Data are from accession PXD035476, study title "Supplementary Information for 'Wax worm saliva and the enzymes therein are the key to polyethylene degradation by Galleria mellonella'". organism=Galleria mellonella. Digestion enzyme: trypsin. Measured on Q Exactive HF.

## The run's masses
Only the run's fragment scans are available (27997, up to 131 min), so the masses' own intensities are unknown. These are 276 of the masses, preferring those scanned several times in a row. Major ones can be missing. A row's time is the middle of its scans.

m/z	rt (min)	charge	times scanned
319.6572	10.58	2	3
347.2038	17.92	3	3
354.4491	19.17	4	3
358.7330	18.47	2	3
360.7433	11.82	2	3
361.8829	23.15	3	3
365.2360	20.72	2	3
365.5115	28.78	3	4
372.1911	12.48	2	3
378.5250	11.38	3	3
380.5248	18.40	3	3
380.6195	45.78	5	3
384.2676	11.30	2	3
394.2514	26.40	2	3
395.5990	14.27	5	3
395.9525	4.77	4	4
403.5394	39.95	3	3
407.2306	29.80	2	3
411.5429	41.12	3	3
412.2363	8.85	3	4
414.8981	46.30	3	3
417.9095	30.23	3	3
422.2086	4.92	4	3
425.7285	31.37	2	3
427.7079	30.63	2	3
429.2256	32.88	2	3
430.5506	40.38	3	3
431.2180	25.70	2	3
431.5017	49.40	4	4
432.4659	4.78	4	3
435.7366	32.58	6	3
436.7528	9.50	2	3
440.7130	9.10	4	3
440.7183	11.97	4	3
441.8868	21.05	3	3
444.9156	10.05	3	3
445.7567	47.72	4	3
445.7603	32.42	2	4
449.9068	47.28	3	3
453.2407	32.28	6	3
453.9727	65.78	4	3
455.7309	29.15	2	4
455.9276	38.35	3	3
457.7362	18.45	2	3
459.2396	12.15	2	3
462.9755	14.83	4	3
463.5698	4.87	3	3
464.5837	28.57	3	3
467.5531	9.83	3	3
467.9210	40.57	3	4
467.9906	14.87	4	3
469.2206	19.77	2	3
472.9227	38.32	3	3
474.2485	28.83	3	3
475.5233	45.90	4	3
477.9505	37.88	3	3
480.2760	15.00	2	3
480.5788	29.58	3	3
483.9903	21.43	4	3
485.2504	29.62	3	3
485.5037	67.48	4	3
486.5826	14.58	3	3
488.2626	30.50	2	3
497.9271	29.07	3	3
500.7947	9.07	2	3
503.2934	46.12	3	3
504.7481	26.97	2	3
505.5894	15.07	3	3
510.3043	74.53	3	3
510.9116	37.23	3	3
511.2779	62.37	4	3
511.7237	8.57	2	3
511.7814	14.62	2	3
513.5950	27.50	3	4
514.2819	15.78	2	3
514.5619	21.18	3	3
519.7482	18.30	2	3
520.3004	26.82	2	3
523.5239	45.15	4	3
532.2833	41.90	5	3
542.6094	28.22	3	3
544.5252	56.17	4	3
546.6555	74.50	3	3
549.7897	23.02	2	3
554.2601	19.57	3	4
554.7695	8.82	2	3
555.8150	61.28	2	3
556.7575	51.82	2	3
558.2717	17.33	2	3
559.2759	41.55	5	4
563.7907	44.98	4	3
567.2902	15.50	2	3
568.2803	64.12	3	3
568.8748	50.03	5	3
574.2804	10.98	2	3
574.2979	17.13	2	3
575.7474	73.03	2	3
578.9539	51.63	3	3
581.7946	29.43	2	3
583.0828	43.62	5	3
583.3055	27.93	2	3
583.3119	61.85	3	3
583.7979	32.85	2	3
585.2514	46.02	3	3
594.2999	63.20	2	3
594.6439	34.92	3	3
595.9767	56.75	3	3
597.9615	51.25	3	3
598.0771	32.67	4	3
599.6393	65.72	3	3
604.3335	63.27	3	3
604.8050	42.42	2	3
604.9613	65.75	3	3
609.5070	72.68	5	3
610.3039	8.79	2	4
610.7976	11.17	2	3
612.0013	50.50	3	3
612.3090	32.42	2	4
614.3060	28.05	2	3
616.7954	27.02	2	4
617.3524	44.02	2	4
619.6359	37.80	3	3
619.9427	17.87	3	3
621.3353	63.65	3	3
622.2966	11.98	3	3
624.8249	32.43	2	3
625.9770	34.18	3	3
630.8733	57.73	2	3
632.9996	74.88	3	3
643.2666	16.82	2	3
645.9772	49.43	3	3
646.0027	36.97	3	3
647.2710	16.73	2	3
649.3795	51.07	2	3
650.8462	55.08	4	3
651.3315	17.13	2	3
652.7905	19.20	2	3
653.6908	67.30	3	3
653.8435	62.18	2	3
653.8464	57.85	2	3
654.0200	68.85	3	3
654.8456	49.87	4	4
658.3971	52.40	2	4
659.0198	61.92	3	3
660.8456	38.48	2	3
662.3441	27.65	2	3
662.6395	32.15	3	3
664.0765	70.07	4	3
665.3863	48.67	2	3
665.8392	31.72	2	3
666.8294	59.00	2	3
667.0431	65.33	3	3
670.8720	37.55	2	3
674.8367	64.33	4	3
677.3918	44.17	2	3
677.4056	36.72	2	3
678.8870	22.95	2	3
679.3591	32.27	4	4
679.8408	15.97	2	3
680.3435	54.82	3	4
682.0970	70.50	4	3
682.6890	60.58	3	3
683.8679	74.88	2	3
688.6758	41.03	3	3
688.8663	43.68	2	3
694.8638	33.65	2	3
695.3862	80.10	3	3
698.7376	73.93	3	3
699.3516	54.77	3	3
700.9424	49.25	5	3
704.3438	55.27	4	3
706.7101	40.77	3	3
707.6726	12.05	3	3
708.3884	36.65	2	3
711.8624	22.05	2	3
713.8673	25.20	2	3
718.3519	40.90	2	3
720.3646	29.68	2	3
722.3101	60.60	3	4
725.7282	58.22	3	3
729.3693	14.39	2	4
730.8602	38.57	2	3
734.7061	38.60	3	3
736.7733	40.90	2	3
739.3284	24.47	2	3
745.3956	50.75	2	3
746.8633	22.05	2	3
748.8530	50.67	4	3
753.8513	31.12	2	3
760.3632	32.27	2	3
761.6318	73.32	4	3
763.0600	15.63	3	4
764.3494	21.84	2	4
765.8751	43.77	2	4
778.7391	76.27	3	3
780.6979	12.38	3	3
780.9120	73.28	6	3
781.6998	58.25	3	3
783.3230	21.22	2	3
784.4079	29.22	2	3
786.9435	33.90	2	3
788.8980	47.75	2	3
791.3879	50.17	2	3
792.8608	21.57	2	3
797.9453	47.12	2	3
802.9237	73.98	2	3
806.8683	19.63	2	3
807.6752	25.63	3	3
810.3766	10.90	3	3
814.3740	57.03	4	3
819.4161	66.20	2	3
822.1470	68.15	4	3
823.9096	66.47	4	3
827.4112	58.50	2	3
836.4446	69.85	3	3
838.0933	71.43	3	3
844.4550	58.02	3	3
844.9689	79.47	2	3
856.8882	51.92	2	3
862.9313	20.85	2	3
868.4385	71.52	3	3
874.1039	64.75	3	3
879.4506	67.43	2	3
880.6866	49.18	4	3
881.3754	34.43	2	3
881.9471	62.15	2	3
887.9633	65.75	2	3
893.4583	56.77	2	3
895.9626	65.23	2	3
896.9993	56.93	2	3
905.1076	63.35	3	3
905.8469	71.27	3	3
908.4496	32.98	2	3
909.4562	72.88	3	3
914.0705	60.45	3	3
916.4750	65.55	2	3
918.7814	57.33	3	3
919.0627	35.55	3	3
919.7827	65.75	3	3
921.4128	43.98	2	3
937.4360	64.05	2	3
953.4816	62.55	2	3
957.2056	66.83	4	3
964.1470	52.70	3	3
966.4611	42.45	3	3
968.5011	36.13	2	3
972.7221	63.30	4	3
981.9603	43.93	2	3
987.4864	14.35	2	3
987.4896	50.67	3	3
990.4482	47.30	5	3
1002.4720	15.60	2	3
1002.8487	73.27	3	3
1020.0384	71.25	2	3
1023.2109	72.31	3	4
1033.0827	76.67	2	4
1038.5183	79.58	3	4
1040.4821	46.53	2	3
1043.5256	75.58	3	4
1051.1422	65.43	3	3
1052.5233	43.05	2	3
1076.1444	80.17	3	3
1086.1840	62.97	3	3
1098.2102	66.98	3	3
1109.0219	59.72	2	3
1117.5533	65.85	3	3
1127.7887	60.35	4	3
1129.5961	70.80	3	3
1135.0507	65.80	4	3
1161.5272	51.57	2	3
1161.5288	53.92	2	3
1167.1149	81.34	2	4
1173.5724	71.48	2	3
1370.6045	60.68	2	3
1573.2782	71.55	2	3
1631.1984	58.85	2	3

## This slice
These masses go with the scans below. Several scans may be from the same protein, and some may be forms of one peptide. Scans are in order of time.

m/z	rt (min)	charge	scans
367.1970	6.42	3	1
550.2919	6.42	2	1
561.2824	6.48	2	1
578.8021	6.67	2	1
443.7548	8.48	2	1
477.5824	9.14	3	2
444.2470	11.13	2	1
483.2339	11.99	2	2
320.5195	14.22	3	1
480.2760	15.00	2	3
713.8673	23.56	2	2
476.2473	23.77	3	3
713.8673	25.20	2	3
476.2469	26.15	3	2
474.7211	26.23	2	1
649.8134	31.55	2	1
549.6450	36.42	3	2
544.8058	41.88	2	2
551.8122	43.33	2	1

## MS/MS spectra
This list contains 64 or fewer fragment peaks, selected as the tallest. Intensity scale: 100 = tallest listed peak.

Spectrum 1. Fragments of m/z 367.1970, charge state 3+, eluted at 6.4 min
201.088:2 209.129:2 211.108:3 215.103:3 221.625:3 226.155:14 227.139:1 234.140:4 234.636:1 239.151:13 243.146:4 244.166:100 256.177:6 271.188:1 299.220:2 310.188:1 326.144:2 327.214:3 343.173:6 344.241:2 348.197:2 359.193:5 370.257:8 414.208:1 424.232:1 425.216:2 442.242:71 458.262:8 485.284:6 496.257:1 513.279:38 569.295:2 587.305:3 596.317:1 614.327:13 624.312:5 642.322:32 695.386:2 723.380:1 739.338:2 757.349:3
Proposed peptides:
1. VRADAEVDPK: firm, 99%
From: Apolipophorin isoform X1 (LOC113521068, A0A6J1X726)
Ions assigned: 244.166 (y2) | 359.193 (y3) | 458.262 (y4) | 587.305 (y5) | 256.177 (b2) | 327.214 (b3) | 442.242 (b4) | 221.625 (b4(2+)) | 513.279 (b5) | 642.322 (b6) | 226.155 (y2-H2O) | 227.139 (y2-NH3) | 569.295 (y5-H2O) | 239.151 (b2-NH3) | 310.188 (b3-NH3) | 424.232 (b4-H2O) | 425.216 (b4-NH3) | 496.257 (b5-NH3) | 624.312 (b6-H2O) | 723.380 (b7-H2O) | 299.220 (a3) | 485.284 (a5) | 614.327 (a6) | 201.088 (int AE) | 215.103 (int VD) | 343.173 (int RAD) | 414.208 (int RADA)

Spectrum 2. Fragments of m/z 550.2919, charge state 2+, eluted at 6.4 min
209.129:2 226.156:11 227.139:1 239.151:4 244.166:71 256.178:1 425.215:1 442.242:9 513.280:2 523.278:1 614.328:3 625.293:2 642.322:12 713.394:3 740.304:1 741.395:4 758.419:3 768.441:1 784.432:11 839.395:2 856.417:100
The same neutral mass as scan 1, at another charge and at about the same time. The peaks in common include scan 1's b2, b4, b5, b6 and y2.
Proposed peptides:
1. VRADAEVDPK: firm, 99%
From: Apolipophorin isoform X1 (LOC113521068, A0A6J1X726)
Ions assigned: 244.166 (y2) | 256.178 (b2) | 442.242 (b4) | 513.280 (b5) | 642.322 (b6) | 741.395 (b7) | 856.417 (b8) | 226.156 (y2-H2O) | 227.139 (y2-NH3) | 239.151 (b2-NH3) | 425.215 (b4-NH3) | 625.293 (b6-NH3) | 839.395 (b8-NH3) | 614.328 (a6) | 713.394 (a7)

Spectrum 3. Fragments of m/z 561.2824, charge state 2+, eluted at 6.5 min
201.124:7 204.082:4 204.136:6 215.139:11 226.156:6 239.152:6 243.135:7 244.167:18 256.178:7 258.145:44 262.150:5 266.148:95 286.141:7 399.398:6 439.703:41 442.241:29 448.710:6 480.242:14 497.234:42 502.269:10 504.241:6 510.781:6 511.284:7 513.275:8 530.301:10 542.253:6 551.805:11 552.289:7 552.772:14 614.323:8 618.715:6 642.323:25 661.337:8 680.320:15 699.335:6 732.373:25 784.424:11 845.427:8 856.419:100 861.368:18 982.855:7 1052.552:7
Against scan 2, the neutral mass is about 21.98 Da heavier. Shared peaks include that scan's b2, b4, b5, b6 and y2.
Proposed peptides:
1. VRADAEVDPK and a sodium ion in place of a proton (+21.982 Da), position not fixed by the fragments: good, 90%
From: Apolipophorin isoform X1 (LOC113521068, A0A6J1X726)
Ions assigned: 244.167 (y2) | 480.242 (y4) | 680.320 (y6) | 256.178 (b2) | 442.241 (b4) | 513.275 (b5) | 642.323 (b6) | 439.703 (b8(2+)) | 226.156 (y2-H2O) | 239.152 (b2-NH3) | 861.368 (b8-NH3) | 614.323 (a6) | 552.772 (prec-NH3(2+))

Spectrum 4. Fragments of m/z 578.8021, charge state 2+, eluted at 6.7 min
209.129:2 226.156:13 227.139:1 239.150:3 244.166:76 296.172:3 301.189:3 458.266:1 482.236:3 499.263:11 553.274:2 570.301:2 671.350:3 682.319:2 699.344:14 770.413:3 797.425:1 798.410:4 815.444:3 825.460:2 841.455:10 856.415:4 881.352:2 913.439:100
Relative to scan 2, the neutral mass is about 57.02 Da heavier. Recurring here: that scan's y2. Shifted by that mass: that scan's b4 to 499.263, b5 to 570.301, b6 to 699.344, b7 to 798.410, b8 to 913.439.
Proposed peptides:
1. [Carbamidomethyl]-VRADAEVDPK: tentative, 50%
2. VRAD[Carbamidomethyl]AEVDPK: speculative, 20%
Localization is not certain.
From: Apolipophorin isoform X1 (LOC113521068, A0A6J1X726), if the peptide is right
Ions assigned (best match): 244.166 (y2) | 458.266 (y4) | 499.263 (b4) | 570.301 (b5) | 699.344 (b6) | 798.410 (b7) | 913.439 (b8) | 226.156 (y2-H2O) | 227.139 (y2-NH3) | 296.172 (b2-NH3) | 482.236 (b4-NH3) | 553.274 (b5-NH3) | 682.319 (b6-NH3) | 671.350 (a6) | 770.413 (a7)

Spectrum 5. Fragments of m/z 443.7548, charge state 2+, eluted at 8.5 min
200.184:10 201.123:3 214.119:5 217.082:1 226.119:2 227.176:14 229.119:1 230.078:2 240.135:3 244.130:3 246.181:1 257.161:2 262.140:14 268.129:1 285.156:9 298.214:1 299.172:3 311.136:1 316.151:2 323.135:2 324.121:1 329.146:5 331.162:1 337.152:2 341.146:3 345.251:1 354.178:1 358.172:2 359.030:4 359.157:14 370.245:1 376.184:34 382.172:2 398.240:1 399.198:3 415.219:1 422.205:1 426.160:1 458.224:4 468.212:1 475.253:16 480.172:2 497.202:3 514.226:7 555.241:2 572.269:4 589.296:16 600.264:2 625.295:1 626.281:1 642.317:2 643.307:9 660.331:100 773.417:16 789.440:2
Proposed peptides:
1. LIANVNDK: firm, 99%
From: Apolipophorin isoform X1 (LOC113521068, A0A6J1X726)
Ions assigned: 262.140 (y2) | 376.184 (y3) | 475.253 (y4) | 589.296 (y5) | 660.331 (y6) | 773.417 (y7) | 227.176 (b2) | 298.214 (b3) | 244.130 (y2-H2O) | 358.172 (y3-H2O) | 359.157 (y3-NH3) | 458.224 (y4-NH3) | 572.269 (y5-NH3) | 642.317 (y6-H2O) | 643.307 (y6-NH3) | 214.119 (int NV) | 230.078 (int ND) | 285.156 (int ANV) | 299.172 (int IAN) | 329.146 (int VND) | 398.240 (int IANV) | 399.198 (int ANVN)

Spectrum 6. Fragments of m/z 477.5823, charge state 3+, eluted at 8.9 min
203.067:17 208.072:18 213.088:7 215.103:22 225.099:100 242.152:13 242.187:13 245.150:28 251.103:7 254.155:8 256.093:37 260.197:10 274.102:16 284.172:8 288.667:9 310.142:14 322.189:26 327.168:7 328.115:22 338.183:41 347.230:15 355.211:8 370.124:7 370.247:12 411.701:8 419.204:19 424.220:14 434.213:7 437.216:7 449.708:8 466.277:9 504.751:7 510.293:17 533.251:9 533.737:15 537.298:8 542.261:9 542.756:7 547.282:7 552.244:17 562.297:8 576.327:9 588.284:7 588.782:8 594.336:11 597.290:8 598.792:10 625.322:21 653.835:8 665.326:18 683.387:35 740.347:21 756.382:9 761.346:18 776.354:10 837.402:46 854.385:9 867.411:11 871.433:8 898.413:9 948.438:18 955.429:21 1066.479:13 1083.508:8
Proposed peptides:
1. SHIKQPDDYSLK: firm, 99%
From: Apolipophorin isoform X1 (LOC113521068, A0A6J1X726)
Ions assigned: 260.197 (y2) | 347.230 (y3) | 510.293 (y4) | 625.322 (y5) | 740.347 (y6) | 837.402 (y7) | 419.204 (y7(2+)) | 547.282 (y9(2+)) | 225.099 (b2) | 338.183 (b3) | 466.277 (b4) | 594.336 (b5) | 542.756 (b9(2+)) | 242.187 (y2-H2O) | 948.438 (y8-NH3) | 576.327 (b5-H2O) | 288.667 (b5-H2O(2+)) | 328.115 (int PDD) | 370.247 (int IKQ)

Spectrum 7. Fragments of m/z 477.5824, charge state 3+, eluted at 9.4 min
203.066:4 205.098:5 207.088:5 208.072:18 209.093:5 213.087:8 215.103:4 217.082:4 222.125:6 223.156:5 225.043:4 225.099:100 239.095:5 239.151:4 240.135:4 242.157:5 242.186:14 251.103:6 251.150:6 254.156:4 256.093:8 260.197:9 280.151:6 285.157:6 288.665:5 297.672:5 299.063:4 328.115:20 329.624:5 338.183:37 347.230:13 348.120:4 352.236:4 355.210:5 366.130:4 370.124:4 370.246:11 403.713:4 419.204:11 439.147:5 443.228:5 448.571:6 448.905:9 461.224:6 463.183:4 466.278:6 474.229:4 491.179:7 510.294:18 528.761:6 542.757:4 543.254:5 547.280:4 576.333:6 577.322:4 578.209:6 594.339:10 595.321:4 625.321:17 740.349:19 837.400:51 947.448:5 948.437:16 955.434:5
The same precursor as scan 6. Recurring here: scan 6's y2, y3, y4, y5, y6, y7, y7(2+) and y9(2+).
Proposed peptides:
1. SHIKQPDDYSLK: firm, 99%
From: Apolipophorin isoform X1 (LOC113521068, A0A6J1X726)
Ions assigned: 260.197 (y2) | 347.230 (y3) | 510.294 (y4) | 625.321 (y5) | 740.349 (y6) | 837.400 (y7) | 419.204 (y7(2+)) | 547.280 (y9(2+)) | 448.571 (y11(3+)) | 225.099 (b2) | 338.183 (b3) | 466.278 (b4) | 594.339 (b5) | 297.672 (b5(2+)) | 403.713 (b7(2+)) | 461.224 (b8(2+)) | 542.757 (b9(2+)) | 242.186 (y2-H2O) | 947.448 (y8-H2O) | 948.437 (y8-NH3) | 474.229 (y8-H2O(2+)) | 207.088 (b2-H2O) | 288.665 (b5-H2O(2+)) | 213.087 (int PD) | 223.156 (int HI-CO) | 251.103 (int YS) | 251.150 (int HI) | 328.115 (int PDD) | 348.120 (int DYS-H2O) | 366.130 (int DYS) | 370.246 (int IKQ) | 491.179 (int PDDY) | 578.209 (int PDDYS) | 448.905 (y11(3+) isotope) | 543.254 (b9(2+) isotope)

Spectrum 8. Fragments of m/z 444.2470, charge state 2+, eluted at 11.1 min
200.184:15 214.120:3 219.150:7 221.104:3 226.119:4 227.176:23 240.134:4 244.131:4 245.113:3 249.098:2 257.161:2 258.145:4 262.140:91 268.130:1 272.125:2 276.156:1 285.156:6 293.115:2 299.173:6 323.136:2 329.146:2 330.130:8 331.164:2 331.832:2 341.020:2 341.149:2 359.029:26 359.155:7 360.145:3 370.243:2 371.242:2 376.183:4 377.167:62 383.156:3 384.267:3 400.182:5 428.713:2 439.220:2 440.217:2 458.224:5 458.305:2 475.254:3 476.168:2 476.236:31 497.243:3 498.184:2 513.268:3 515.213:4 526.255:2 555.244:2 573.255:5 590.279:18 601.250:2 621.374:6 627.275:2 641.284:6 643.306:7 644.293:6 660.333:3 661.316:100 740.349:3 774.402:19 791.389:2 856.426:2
Against scan 5, the neutral mass is about 0.98 Da heavier. The peaks in common include that scan's b2 and y2. Shifted by that mass: scan 5's y3 to 377.167, y4 to 476.236, y5 to 590.279, y6 to 661.316, y7 to 774.402.
Proposed peptides:
1. LIANVN[Deamidated]DK: firm, 98%
From: Apolipophorin isoform X1 (LOC113521068, A0A6J1X726)
Ions assigned: 262.140 (y2) | 377.167 (y3) | 476.236 (y4) | 590.279 (y5) | 661.316 (y6) | 331.164 (y6(2+)) | 774.402 (y7) | 227.176 (b2) | 244.131 (y2-H2O) | 245.113 (y2-NH3) | 359.155 (y3-H2O) | 360.145 (y3-NH3) | 458.224 (y4-H2O) | 573.255 (y5-NH3) | 643.306 (y6-H2O) | 644.293 (y6-NH3) | 214.120 (int NV) | 285.156 (int ANV) | 299.173 (int IAN) | 329.146 (int NVN[Deamidated]) | 330.130 (int VN[Deamidated]D) | 400.182 (int ANVN[Deamidated])

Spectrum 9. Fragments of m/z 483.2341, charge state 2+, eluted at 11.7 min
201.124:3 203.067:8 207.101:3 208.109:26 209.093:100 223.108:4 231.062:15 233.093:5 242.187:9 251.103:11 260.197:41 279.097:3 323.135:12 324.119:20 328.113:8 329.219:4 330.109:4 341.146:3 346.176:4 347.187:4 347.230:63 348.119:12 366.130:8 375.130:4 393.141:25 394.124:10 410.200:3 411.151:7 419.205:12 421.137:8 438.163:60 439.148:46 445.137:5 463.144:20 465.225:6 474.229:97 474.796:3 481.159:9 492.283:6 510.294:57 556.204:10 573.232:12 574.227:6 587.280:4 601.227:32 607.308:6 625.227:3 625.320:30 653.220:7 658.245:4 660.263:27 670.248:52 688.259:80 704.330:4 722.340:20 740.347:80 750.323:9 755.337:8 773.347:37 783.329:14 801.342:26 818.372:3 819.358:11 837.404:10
Compared with scan 6, this peptide measures about 465.27 Da lighter. Shared peaks include scan 6's y2, y3, y4, y5, y6, y7 and y7(2+).
Proposed peptides:
1. QPDDYSLK: firm, 99%
From: Apolipophorin isoform X1 (LOC113521068, A0A6J1X726)
Ions assigned: 260.197 (y2) | 347.230 (y3) | 510.294 (y4) | 625.320 (y5) | 740.347 (y6) | 837.404 (y7) | 419.205 (y7(2+)) | 341.146 (b3) | 819.358 (b7) | 242.187 (y2-H2O) | 329.219 (y3-H2O) | 492.283 (y4-H2O) | 607.308 (y5-H2O) | 722.340 (y6-H2O) | 410.200 (y7-H2O(2+)) | 208.109 (b2-H2O) | 209.093 (b2-NH3) | 323.135 (b3-H2O) | 324.119 (b3-NH3) | 438.163 (b4-H2O) | 439.148 (b4-NH3) | 601.227 (b5-H2O) | 688.259 (b6-H2O) | 801.342 (b7-H2O) | 474.229 (prec-H2O(2+)) | 201.124 (int SL) | 203.067 (int DD-CO) | 223.108 (int YS-CO) | 231.062 (int DD) | 233.093 (int YS-H2O) | 251.103 (int YS) | 279.097 (int DY) | 328.113 (int PDD) | 348.119 (int DYS-H2O) | 366.130 (int DYS) | 394.124 (int DDY) | 481.159 (int DDYS)

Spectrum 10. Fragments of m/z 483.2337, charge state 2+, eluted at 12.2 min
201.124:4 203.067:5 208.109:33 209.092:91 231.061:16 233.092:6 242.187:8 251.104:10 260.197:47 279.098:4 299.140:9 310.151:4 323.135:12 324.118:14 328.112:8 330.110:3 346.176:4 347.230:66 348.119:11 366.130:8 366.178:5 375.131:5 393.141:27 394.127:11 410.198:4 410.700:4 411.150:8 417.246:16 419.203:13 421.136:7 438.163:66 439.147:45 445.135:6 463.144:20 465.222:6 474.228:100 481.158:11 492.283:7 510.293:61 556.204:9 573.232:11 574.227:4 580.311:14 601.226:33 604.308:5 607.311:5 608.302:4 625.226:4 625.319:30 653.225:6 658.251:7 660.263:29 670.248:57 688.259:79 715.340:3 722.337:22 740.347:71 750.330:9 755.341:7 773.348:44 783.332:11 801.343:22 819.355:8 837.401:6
The same precursor as scan 9. Recurring here: scan 9's b7, y2, y3, y4, y5, y6, y7 and y7(2+).
Proposed peptides:
1. QPDDYSLK: firm, 99%
From: Apolipophorin isoform X1 (LOC113521068, A0A6J1X726)
Ions assigned: 260.197 (y2) | 347.230 (y3) | 510.293 (y4) | 625.319 (y5) | 740.347 (y6) | 837.401 (y7) | 419.203 (y7(2+)) | 819.355 (b7) | 242.187 (y2-H2O) | 492.283 (y4-H2O) | 607.311 (y5-H2O) | 722.337 (y6-H2O) | 410.198 (y7-H2O(2+)) | 208.109 (b2-H2O) | 209.092 (b2-NH3) | 323.135 (b3-H2O) | 324.118 (b3-NH3) | 438.163 (b4-H2O) | 439.147 (b4-NH3) | 601.226 (b5-H2O) | 688.259 (b6-H2O) | 801.343 (b7-H2O) | 474.228 (prec-H2O(2+)) | 201.124 (int SL) | 203.067 (int DD-CO) | 231.061 (int DD) | 233.092 (int YS-H2O) | 251.104 (int YS) | 279.098 (int DY) | 328.112 (int PDD) | 348.119 (int DYS-H2O) | 366.130 (int DYS) | 394.127 (int DDY) | 481.158 (int DDYS) | 410.700 (y7-H2O(2+) isotope)

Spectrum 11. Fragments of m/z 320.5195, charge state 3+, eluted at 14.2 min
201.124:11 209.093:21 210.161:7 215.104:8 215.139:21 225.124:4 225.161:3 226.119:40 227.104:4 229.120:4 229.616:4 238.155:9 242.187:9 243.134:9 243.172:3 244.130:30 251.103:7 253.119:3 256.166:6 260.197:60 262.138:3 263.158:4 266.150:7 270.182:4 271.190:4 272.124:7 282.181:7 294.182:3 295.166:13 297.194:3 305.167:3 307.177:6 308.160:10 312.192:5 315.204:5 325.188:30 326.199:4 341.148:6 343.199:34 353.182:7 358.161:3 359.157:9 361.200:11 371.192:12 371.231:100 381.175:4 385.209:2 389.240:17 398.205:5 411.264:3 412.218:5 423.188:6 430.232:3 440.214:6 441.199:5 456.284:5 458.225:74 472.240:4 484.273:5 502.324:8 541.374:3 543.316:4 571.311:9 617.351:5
Proposed peptides:
1. DKVDLELK: firm, 99%
From: Apolipophorin isoform X1 (LOC113521068, A0A6J1X726)
Ions assigned: 260.197 (y2) | 389.240 (y3) | 502.324 (y4) | 617.351 (y5) | 244.130 (b2) | 343.199 (b3) | 458.225 (b4) | 229.616 (b4(2+)) | 571.311 (b5) | 242.187 (y2-H2O) | 243.172 (y2-NH3) | 371.231 (y3-H2O) | 226.119 (b2-H2O) | 227.104 (b2-NH3) | 325.188 (b3-H2O) | 440.214 (b4-H2O) | 441.199 (b4-NH3) | 315.204 (a3) | 430.232 (a4) | 543.316 (a5) | 201.124 (int DL-CO) | 215.104 (int VD) | 215.139 (int LE-CO) | 225.124 (int LE-H2O) | 229.120 (int DL) | 243.134 (int LE) | 358.161 (int DLE) | 456.284 (int KVDL)

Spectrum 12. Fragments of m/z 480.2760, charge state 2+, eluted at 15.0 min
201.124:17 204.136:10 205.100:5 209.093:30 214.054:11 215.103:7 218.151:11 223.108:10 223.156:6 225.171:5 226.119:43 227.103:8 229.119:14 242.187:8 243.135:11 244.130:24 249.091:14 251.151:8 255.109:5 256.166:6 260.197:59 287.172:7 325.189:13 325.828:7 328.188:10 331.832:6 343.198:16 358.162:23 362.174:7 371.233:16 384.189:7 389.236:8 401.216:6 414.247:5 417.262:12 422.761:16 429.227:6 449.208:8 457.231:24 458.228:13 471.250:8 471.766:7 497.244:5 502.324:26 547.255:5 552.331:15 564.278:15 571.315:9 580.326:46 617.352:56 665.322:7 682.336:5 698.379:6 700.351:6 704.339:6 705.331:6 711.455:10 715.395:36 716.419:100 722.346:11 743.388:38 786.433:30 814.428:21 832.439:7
Same neutral mass as scan 11, at another charge. Shared peaks include that scan's b2, b3, b4, b5, y2, y3, y4 and y5.
Proposed peptides:
1. DKVDLELK: firm, 99%
From: Apolipophorin isoform X1 (LOC113521068, A0A6J1X726)
Ions assigned: 260.197 (y2) | 389.236 (y3) | 502.324 (y4) | 617.352 (y5) | 716.419 (y6) | 422.761 (y7(2+)) | 244.130 (b2) | 343.198 (b3) | 458.228 (b4) | 571.315 (b5) | 700.351 (b6) | 242.187 (y2-H2O) | 371.233 (y3-H2O) | 414.247 (y7-NH3(2+)) | 226.119 (b2-H2O) | 227.103 (b2-NH3) | 325.189 (b3-H2O) | 682.336 (b6-H2O) | 471.766 (prec-NH3(2+)) | 201.124 (int DL-CO) | 215.103 (int VD) | 229.119 (int DL) | 243.135 (int LE) | 328.188 (int VDL) | 358.162 (int DLE) | 457.231 (int VDLE)

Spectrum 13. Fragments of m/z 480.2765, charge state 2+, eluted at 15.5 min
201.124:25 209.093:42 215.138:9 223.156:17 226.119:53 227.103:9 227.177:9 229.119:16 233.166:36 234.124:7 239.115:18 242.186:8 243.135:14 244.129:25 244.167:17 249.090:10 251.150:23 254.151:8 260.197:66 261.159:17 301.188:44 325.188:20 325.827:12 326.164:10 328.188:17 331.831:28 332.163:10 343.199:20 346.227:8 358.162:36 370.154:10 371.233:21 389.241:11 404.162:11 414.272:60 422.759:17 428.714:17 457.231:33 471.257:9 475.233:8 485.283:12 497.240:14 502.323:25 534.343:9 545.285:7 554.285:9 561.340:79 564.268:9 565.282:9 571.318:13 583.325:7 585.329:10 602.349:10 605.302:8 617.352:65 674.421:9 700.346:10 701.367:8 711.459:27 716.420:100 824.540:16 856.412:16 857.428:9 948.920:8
The same precursor as scan 12. Recurring here: that scan's b3, b6, y2, y3, y4, y5, y6 and y7(2+).
Proposed peptides:
1. DKVDLELK: firm, 99%
From: Apolipophorin isoform X1 (LOC113521068, A0A6J1X726)
Ions assigned: 260.197 (y2) | 389.241 (y3) | 502.323 (y4) | 617.352 (y5) | 716.420 (y6) | 422.759 (y7(2+)) | 244.129 (b2) | 343.199 (b3) | 700.346 (b6) | 242.186 (y2-H2O) | 371.233 (y3-H2O) | 226.119 (b2-H2O) | 227.103 (b2-NH3) | 325.188 (b3-H2O) | 554.285 (b5-NH3) | 328.188 (int VDL) | 358.162 (int DLE) | 457.231 (int VDLE)

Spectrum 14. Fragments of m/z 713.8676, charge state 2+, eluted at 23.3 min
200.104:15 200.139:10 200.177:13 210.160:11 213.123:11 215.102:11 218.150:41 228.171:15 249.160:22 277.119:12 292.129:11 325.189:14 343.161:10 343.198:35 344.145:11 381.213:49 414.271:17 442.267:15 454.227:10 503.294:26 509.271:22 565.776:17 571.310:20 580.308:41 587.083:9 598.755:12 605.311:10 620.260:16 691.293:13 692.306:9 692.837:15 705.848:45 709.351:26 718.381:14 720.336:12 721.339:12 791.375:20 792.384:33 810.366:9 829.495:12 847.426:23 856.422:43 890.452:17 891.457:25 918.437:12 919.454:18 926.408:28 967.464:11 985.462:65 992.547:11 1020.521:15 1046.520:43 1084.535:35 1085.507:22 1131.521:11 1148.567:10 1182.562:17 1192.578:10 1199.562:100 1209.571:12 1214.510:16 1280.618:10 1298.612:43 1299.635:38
Proposed peptides:
1. KVDVEFEAQYAK: firm, 99%
From: Apolipophorin isoform X1 (LOC113521068, A0A6J1X726)
Ions assigned: 218.150 (y2) | 381.213 (y3) | 509.271 (y4) | 580.308 (y5) | 709.351 (y6) | 856.422 (y7) | 985.462 (y8) | 1084.535 (y9) | 1199.562 (y10) | 1298.612 (y11) | 228.171 (b2) | 343.198 (b3) | 442.267 (b4) | 571.310 (b5) | 718.381 (b6) | 847.426 (b7) | 1046.520 (b9) | 1209.571 (b10) | 1280.618 (b11) | 200.139 (y2-H2O) | 967.464 (y8-H2O) | 210.160 (b2-H2O) | 325.189 (b3-H2O) | 200.177 (a2) | 414.271 (a4) | 200.104 (int AQ) | 215.102 (int VD) | 277.119 (int EF) | 292.129 (int QY) | 344.145 (int DVE)

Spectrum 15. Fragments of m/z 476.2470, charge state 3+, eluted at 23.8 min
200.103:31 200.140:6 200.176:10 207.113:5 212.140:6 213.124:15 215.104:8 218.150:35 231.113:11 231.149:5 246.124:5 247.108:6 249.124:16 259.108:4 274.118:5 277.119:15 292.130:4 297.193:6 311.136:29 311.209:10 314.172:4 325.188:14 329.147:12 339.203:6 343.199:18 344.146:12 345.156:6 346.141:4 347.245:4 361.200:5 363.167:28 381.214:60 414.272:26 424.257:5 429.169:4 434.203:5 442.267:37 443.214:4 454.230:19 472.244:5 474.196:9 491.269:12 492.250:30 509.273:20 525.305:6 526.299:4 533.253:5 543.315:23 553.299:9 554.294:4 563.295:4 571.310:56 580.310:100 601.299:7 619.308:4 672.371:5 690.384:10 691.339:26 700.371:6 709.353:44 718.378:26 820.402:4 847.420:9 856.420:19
The same neutral mass as scan 14, at another charge and at about the same time. The peaks in common include scan 14's b6, b7, y2, y3, y4, y5, y6 and y7.
Proposed peptides:
1. KVDVEFEAQYAK: firm, 99%
From: Apolipophorin isoform X1 (LOC113521068, A0A6J1X726)
Ions assigned: 218.150 (y2) | 381.214 (y3) | 509.273 (y4) | 580.310 (y5) | 709.353 (y6) | 856.420 (y7) | 343.199 (b3) | 442.267 (b4) | 571.310 (b5) | 718.378 (b6) | 847.420 (b7) | 200.140 (y2-H2O) | 492.250 (y4-NH3) | 691.339 (y6-H2O) | 325.188 (b3-H2O) | 424.257 (b4-H2O) | 213.124 (b4-NH3(2+)) | 553.299 (b5-H2O) | 700.371 (b6-H2O) | 200.176 (a2) | 414.272 (a4) | 543.315 (a5) | 690.384 (a6) | 200.103 (int AQ) | 215.104 (int VD) | 249.124 (int EF-CO) | 259.108 (int EF-H2O) | 277.119 (int EF) | 292.130 (int QY) | 311.136 (int EAQ-H2O) | 314.172 (int VDV) | 329.147 (int EAQ) | 344.146 (int DVE) | 363.167 (int AQY) | 434.203 (int AQYA) | 443.214 (int VDVE)

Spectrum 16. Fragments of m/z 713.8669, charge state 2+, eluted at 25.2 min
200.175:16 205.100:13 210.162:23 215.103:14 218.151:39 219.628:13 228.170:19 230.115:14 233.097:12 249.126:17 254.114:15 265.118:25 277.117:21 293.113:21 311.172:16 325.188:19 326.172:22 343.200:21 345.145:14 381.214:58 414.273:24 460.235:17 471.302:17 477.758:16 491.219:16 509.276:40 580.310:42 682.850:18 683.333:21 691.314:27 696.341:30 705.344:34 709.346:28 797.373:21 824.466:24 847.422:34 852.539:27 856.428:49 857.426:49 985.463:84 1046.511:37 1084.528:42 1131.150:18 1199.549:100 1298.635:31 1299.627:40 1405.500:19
Same neutral mass as scan 15, in a different charge state. Shared peaks include scan 15's b3, b7, y2, y3, y4, y5, y6 and y7.
Proposed peptides:
1. KVDVEFEAQYAK: firm, 99%
From: Apolipophorin isoform X1 (LOC113521068, A0A6J1X726)
Ions assigned: 218.151 (y2) | 381.214 (y3) | 509.276 (y4) | 580.310 (y5) | 709.346 (y6) | 856.428 (y7) | 985.463 (y8) | 1084.528 (y9) | 1199.549 (y10) | 1298.635 (y11) | 228.170 (b2) | 343.200 (b3) | 847.422 (b7) | 1046.511 (b9) | 210.162 (b2-H2O) | 325.188 (b3-H2O) | 326.172 (b3-NH3) | 200.175 (a2) | 705.344 (prec-NH3(2+)) | 215.103 (int VD) | 249.126 (int EF-CO) | 277.117 (int EF) | 857.426 (y7 isotope) | 1299.627 (y11 isotope)

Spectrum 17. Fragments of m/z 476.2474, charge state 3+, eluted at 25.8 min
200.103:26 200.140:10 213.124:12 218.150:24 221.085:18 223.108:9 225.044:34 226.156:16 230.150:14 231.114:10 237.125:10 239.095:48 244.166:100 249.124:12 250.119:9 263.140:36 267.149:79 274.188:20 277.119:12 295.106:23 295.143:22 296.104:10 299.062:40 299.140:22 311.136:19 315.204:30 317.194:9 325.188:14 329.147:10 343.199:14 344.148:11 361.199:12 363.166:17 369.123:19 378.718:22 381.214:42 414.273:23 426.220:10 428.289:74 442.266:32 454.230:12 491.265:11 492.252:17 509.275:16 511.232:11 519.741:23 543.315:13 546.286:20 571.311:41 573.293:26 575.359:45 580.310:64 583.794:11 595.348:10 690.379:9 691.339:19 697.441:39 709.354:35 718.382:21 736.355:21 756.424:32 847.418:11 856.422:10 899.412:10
Same neutral mass as scan 14, in a different charge state, but 3 min later. Shared peaks include scan 14's b6, b7, y2, y3, y4, y5, y6 and y7.
Proposed peptides:
1. KVDVEFEAQYAK: firm, 99%
From: Apolipophorin isoform X1 (LOC113521068, A0A6J1X726)
Ions assigned: 218.150 (y2) | 381.214 (y3) | 509.275 (y4) | 580.310 (y5) | 709.354 (y6) | 856.422 (y7) | 343.199 (b3) | 442.266 (b4) | 571.311 (b5) | 718.382 (b6) | 847.418 (b7) | 200.140 (y2-H2O) | 491.265 (y4-H2O) | 492.252 (y4-NH3) | 691.339 (y6-H2O) | 325.188 (b3-H2O) | 213.124 (b4-NH3(2+)) | 315.204 (a3) | 414.273 (a4) | 543.315 (a5) | 311.136 (int EAQ-H2O) | 329.147 (int EAQ) | 344.148 (int DVE) | 363.166 (int AQY)

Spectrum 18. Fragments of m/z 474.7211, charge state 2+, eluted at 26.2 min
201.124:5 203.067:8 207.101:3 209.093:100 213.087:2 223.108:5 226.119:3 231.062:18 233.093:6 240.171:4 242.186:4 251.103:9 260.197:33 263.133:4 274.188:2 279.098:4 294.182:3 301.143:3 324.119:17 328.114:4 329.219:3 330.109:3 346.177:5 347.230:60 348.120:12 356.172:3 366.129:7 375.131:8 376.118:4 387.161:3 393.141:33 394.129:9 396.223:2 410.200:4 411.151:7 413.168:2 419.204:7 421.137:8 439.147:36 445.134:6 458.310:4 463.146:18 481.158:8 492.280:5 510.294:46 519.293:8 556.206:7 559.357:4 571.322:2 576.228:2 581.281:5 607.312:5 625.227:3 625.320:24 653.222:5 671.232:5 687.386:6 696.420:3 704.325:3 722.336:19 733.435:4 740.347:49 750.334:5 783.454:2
Compared with scan 10, this peptide measures about 17.03 Da lighter. The peaks in common include that scan's y2, y3, y4, y5, y6 and y7(2+).
Proposed peptides:
1. [Gln->pyro-Glu]-QPDDYSLK: firm, 99%
From: Apolipophorin isoform X1 (LOC113521068, A0A6J1X726)
Ions assigned: 260.197 (y2) | 347.230 (y3) | 510.294 (y4) | 625.320 (y5) | 740.347 (y6) | 419.204 (y7(2+)) | 209.093 (b2) | 324.119 (b3) | 439.147 (b4) | 242.186 (y2-H2O) | 329.219 (y3-H2O) | 492.280 (y4-H2O) | 607.312 (y5-H2O) | 722.336 (y6-H2O) | 410.200 (y7-H2O(2+)) | 421.137 (b4-H2O) | 671.232 (b6-H2O) | 411.151 (a4) | 201.124 (int SL) | 203.067 (int DD-CO) | 213.087 (int PD) | 223.108 (int YS-CO) | 231.062 (int DD) | 233.093 (int YS-H2O) | 251.103 (int YS) | 279.098 (int DY) | 328.114 (int PDD) | 348.120 (int DYS-H2O) | 366.129 (int DYS) | 481.158 (int DDYS)

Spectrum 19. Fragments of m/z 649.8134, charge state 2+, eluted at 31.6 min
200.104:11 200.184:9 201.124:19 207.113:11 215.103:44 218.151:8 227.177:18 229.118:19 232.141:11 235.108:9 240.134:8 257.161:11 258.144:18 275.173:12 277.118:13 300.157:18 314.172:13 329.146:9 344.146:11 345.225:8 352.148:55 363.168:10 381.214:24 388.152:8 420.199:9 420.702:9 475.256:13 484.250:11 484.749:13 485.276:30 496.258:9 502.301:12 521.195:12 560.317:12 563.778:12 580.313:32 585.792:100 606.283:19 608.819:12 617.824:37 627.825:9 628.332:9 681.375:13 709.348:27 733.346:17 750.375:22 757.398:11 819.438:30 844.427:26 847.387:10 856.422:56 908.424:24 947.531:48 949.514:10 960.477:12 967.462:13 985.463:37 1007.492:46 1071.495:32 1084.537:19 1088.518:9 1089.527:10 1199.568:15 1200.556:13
Against scan 15, this peptide measures about 128.11 Da lighter. Shared peaks include scan 15's y2, y3, y5, y6 and y7.
Proposed peptides:
1. VDVEFEAQYAK: good, 90%
From: Apolipophorin isoform X1 (LOC113521068, A0A6J1X726)
Ions assigned: 218.151 (y2) | 381.214 (y3) | 580.313 (y5) | 709.348 (y6) | 856.422 (y7) | 985.463 (y8) | 1084.537 (y9) | 1199.568 (y10) | 215.103 (b2) | 314.172 (b3) | 201.124 (y2-NH3) | 420.199 (y7-NH3(2+)) | 967.462 (y8-H2O) | 329.146 (int EAQ) | 344.146 (int DVE) | 363.168 (int AQY) | 420.702 (y7-NH3(2+) isotope)

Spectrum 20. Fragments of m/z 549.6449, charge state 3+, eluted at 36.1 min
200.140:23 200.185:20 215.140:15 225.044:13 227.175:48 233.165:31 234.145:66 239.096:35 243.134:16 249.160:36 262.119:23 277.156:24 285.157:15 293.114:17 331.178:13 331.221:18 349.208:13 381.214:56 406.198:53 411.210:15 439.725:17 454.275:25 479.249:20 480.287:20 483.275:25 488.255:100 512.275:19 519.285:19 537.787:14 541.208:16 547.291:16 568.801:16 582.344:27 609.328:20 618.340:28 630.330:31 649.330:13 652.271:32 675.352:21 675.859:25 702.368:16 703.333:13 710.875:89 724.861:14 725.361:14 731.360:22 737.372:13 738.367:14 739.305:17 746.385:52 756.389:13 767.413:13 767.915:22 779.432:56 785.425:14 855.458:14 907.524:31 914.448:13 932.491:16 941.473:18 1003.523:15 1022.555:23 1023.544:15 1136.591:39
Against scan 5, this peptide measures about 760.42 Da heavier. Shared peaks include that scan's b2. Shifted by that mass: that scan's y2 to 1022.555 (y9 here), y3 to 1136.591 (y10 here).
Proposed peptides:
1. LIANVNDKGLEVFSK: firm, 99%
From: Apolipophorin isoform X1 (LOC113521068, A0A6J1X726)
Ions assigned: 234.145 (y2) | 381.214 (y3) | 480.287 (y4) | 609.328 (y5) | 779.432 (y7) | 907.524 (y8) | 454.275 (y8(2+)) | 1022.555 (y9) | 1136.591 (y10) | 568.801 (y10(2+)) | 618.340 (y11(2+)) | 675.352 (y12(2+)) | 710.875 (y13(2+)) | 767.413 (y14(2+)) | 227.175 (b2) | 702.368 (y13-NH3(2+)) | 285.157 (int ANV) | 675.859 (y12(2+) isotope) | 767.915 (y14(2+) isotope)
Probably mixed in: HVVFVLDTSGSMSDR, 3+, precursor 550.61. Ions: 483.275 (b4) | 582.344 (b5) | 652.271 (y6) | 739.305 (y7)

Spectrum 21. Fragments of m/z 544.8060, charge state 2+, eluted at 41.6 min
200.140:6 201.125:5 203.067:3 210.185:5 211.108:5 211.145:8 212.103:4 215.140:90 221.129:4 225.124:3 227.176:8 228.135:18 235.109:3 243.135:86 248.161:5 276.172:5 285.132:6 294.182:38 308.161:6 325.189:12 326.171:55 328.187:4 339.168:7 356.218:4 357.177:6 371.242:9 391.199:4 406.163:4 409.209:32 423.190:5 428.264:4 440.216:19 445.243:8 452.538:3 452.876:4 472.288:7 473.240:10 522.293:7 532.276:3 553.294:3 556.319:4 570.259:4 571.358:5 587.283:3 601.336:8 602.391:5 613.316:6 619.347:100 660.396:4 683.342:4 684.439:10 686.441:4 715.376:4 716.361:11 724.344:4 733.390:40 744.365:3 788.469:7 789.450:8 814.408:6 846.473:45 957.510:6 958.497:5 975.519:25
Proposed peptides:
1. IEINPIDFK: firm, 99%
From: Apolipophorin isoform X1 (LOC113521068, A0A6J1X726)
Ions assigned: 294.182 (y2) | 409.209 (y3) | 522.293 (y4) | 619.347 (y5) | 733.390 (y6) | 846.473 (y7) | 975.519 (y8) | 243.135 (b2) | 356.218 (b3) | 276.172 (y2-H2O) | 391.199 (y3-H2O) | 601.336 (y5-H2O) | 715.376 (y6-H2O) | 716.361 (y6-NH3) | 957.510 (y8-H2O) | 958.497 (y8-NH3) | 225.124 (b2-H2O) | 215.140 (a2) | 200.140 (int IN-CO) | 211.145 (int PI) | 212.103 (int NP) | 228.135 (int IN) | 325.189 (int INP) | 326.171 (int PID) | 339.168 (int EIN-H2O) | 357.177 (int EIN) | 440.216 (int NPID) | 473.240 (int PIDF)

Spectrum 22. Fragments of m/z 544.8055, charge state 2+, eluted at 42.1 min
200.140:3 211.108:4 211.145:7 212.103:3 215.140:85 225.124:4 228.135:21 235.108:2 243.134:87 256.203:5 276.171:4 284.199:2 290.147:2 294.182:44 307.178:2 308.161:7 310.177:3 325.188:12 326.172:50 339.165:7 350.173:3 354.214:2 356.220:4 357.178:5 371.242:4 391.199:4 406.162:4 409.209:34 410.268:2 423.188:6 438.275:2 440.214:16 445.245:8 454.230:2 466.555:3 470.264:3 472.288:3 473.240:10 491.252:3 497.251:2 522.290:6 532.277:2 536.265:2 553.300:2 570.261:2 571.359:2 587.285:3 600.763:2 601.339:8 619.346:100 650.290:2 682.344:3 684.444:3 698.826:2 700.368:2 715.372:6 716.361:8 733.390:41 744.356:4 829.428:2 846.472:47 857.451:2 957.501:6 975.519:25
The same precursor as scan 21. The peaks in common include scan 21's b3, y2, y3, y4, y5, y6, y7 and y8.
Proposed peptides:
1. IEINPIDFK: firm, 99%
From: Apolipophorin isoform X1 (LOC113521068, A0A6J1X726)
Ions assigned: 294.182 (y2) | 409.209 (y3) | 522.290 (y4) | 619.346 (y5) | 310.177 (y5(2+)) | 733.390 (y6) | 846.472 (y7) | 975.519 (y8) | 243.134 (b2) | 356.220 (b3) | 470.264 (b4) | 276.171 (y2-H2O) | 391.199 (y3-H2O) | 601.339 (y5-H2O) | 715.372 (y6-H2O) | 716.361 (y6-NH3) | 957.501 (y8-H2O) | 225.124 (b2-H2O) | 215.140 (a2) | 200.140 (int IN-CO) | 211.145 (int PI) | 212.103 (int NP) | 228.135 (int IN) | 325.188 (int INP) | 326.172 (int PID) | 339.165 (int EIN-H2O) | 357.178 (int EIN) | 438.275 (int INPI) | 440.214 (int NPID) | 454.230 (int EINP) | 473.240 (int PIDF)

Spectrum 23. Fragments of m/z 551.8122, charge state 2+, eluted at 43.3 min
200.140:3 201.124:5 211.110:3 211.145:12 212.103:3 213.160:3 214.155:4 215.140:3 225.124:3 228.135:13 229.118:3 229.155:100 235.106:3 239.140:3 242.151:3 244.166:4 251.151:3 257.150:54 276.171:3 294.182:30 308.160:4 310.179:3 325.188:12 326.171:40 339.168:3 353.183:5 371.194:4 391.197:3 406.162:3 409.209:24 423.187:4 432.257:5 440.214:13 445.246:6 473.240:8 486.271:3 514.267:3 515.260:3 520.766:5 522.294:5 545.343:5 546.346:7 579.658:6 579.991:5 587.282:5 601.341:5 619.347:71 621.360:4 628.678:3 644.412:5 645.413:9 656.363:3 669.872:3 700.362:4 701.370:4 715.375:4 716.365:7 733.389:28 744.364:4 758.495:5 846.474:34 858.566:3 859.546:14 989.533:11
Against scan 21, this peptide measures about 14.01 Da heavier. The peaks in common include scan 21's y2, y3, y4, y5, y6 and y7. Shifted by that mass: scan 21's b2 to 257.150, y8 to 989.533.
Proposed peptides:
1. IE[Methyl]INPIDFK: good, 90%
From: Apolipophorin isoform X1 (LOC113521068, A0A6J1X726)
Ions assigned: 294.182 (y2) | 409.209 (y3) | 522.294 (y4) | 619.347 (y5) | 310.179 (y5(2+)) | 733.389 (y6) | 846.474 (y7) | 989.533 (y8) | 257.150 (b2) | 276.171 (y2-H2O) | 391.197 (y3-H2O) | 601.341 (y5-H2O) | 715.375 (y6-H2O) | 716.365 (y6-NH3) | 239.140 (b2-H2O) | 229.155 (a2) | 200.140 (int IN-CO) | 201.124 (int ID-CO) | 211.145 (int PI) | 212.103 (int NP) | 228.135 (int IN) | 229.118 (int ID) | 325.188 (int INP) | 326.171 (int PID) | 353.183 (int E[Methyl]IN-H2O) | 371.194 (int E[Methyl]IN) | 440.214 (int NPID) | 473.240 (int PIDF)

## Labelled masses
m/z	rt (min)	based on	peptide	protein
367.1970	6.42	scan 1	VRADAEVDPK	Apolipophorin isoform X1 (A0A6J1X726)
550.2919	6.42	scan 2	VRADAEVDPK	Apolipophorin isoform X1 (A0A6J1X726)
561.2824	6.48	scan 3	VRADAEVDPK plus a sodium ion in place of a proton (+21.982 Da), site not determined	Apolipophorin isoform X1 (A0A6J1X726)
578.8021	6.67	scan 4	[Carbamidomethyl]-VRADAEVDPK (uncertain)	Apolipophorin isoform X1 (A0A6J1X726), if the peptide is right
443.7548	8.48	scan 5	LIANVNDK	Apolipophorin isoform X1 (A0A6J1X726)
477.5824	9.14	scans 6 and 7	SHIKQPDDYSLK	Apolipophorin isoform X1 (A0A6J1X726)
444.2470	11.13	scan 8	LIANVN[Deamidated]DK	Apolipophorin isoform X1 (A0A6J1X726)
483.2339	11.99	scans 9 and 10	QPDDYSLK	Apolipophorin isoform X1 (A0A6J1X726)
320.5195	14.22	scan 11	DKVDLELK	Apolipophorin isoform X1 (A0A6J1X726)
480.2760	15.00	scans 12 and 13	DKVDLELK	Apolipophorin isoform X1 (A0A6J1X726)
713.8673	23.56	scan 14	KVDVEFEAQYAK	Apolipophorin isoform X1 (A0A6J1X726)
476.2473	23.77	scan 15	KVDVEFEAQYAK	Apolipophorin isoform X1 (A0A6J1X726)
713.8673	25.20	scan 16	KVDVEFEAQYAK	Apolipophorin isoform X1 (A0A6J1X726)
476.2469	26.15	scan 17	KVDVEFEAQYAK	Apolipophorin isoform X1 (A0A6J1X726)
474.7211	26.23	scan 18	[Gln->pyro-Glu]-QPDDYSLK	Apolipophorin isoform X1 (A0A6J1X726)
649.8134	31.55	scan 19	VDVEFEAQYAK	Apolipophorin isoform X1 (A0A6J1X726)
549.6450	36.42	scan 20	LIANVNDKGLEVFSK	Apolipophorin isoform X1 (A0A6J1X726)
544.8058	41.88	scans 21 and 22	IEINPIDFK	Apolipophorin isoform X1 (A0A6J1X726)
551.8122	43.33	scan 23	IE[Methyl]INPIDFK	Apolipophorin isoform X1 (A0A6J1X726)

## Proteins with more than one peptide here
- Scans 1, 2, 3, 5, 6, 7, 8, 9, 10, 11, 12, 13, 14, 15, 16, 17, 18, 19, 20, 21, 22 and 23: 9 peptides of Apolipophorin isoform X1 (LOC113521068, A0A6J1X726). These scans cover residues 1254-1292 and 1295-1321 of its 3305 residues. Scan 4 may belong here too.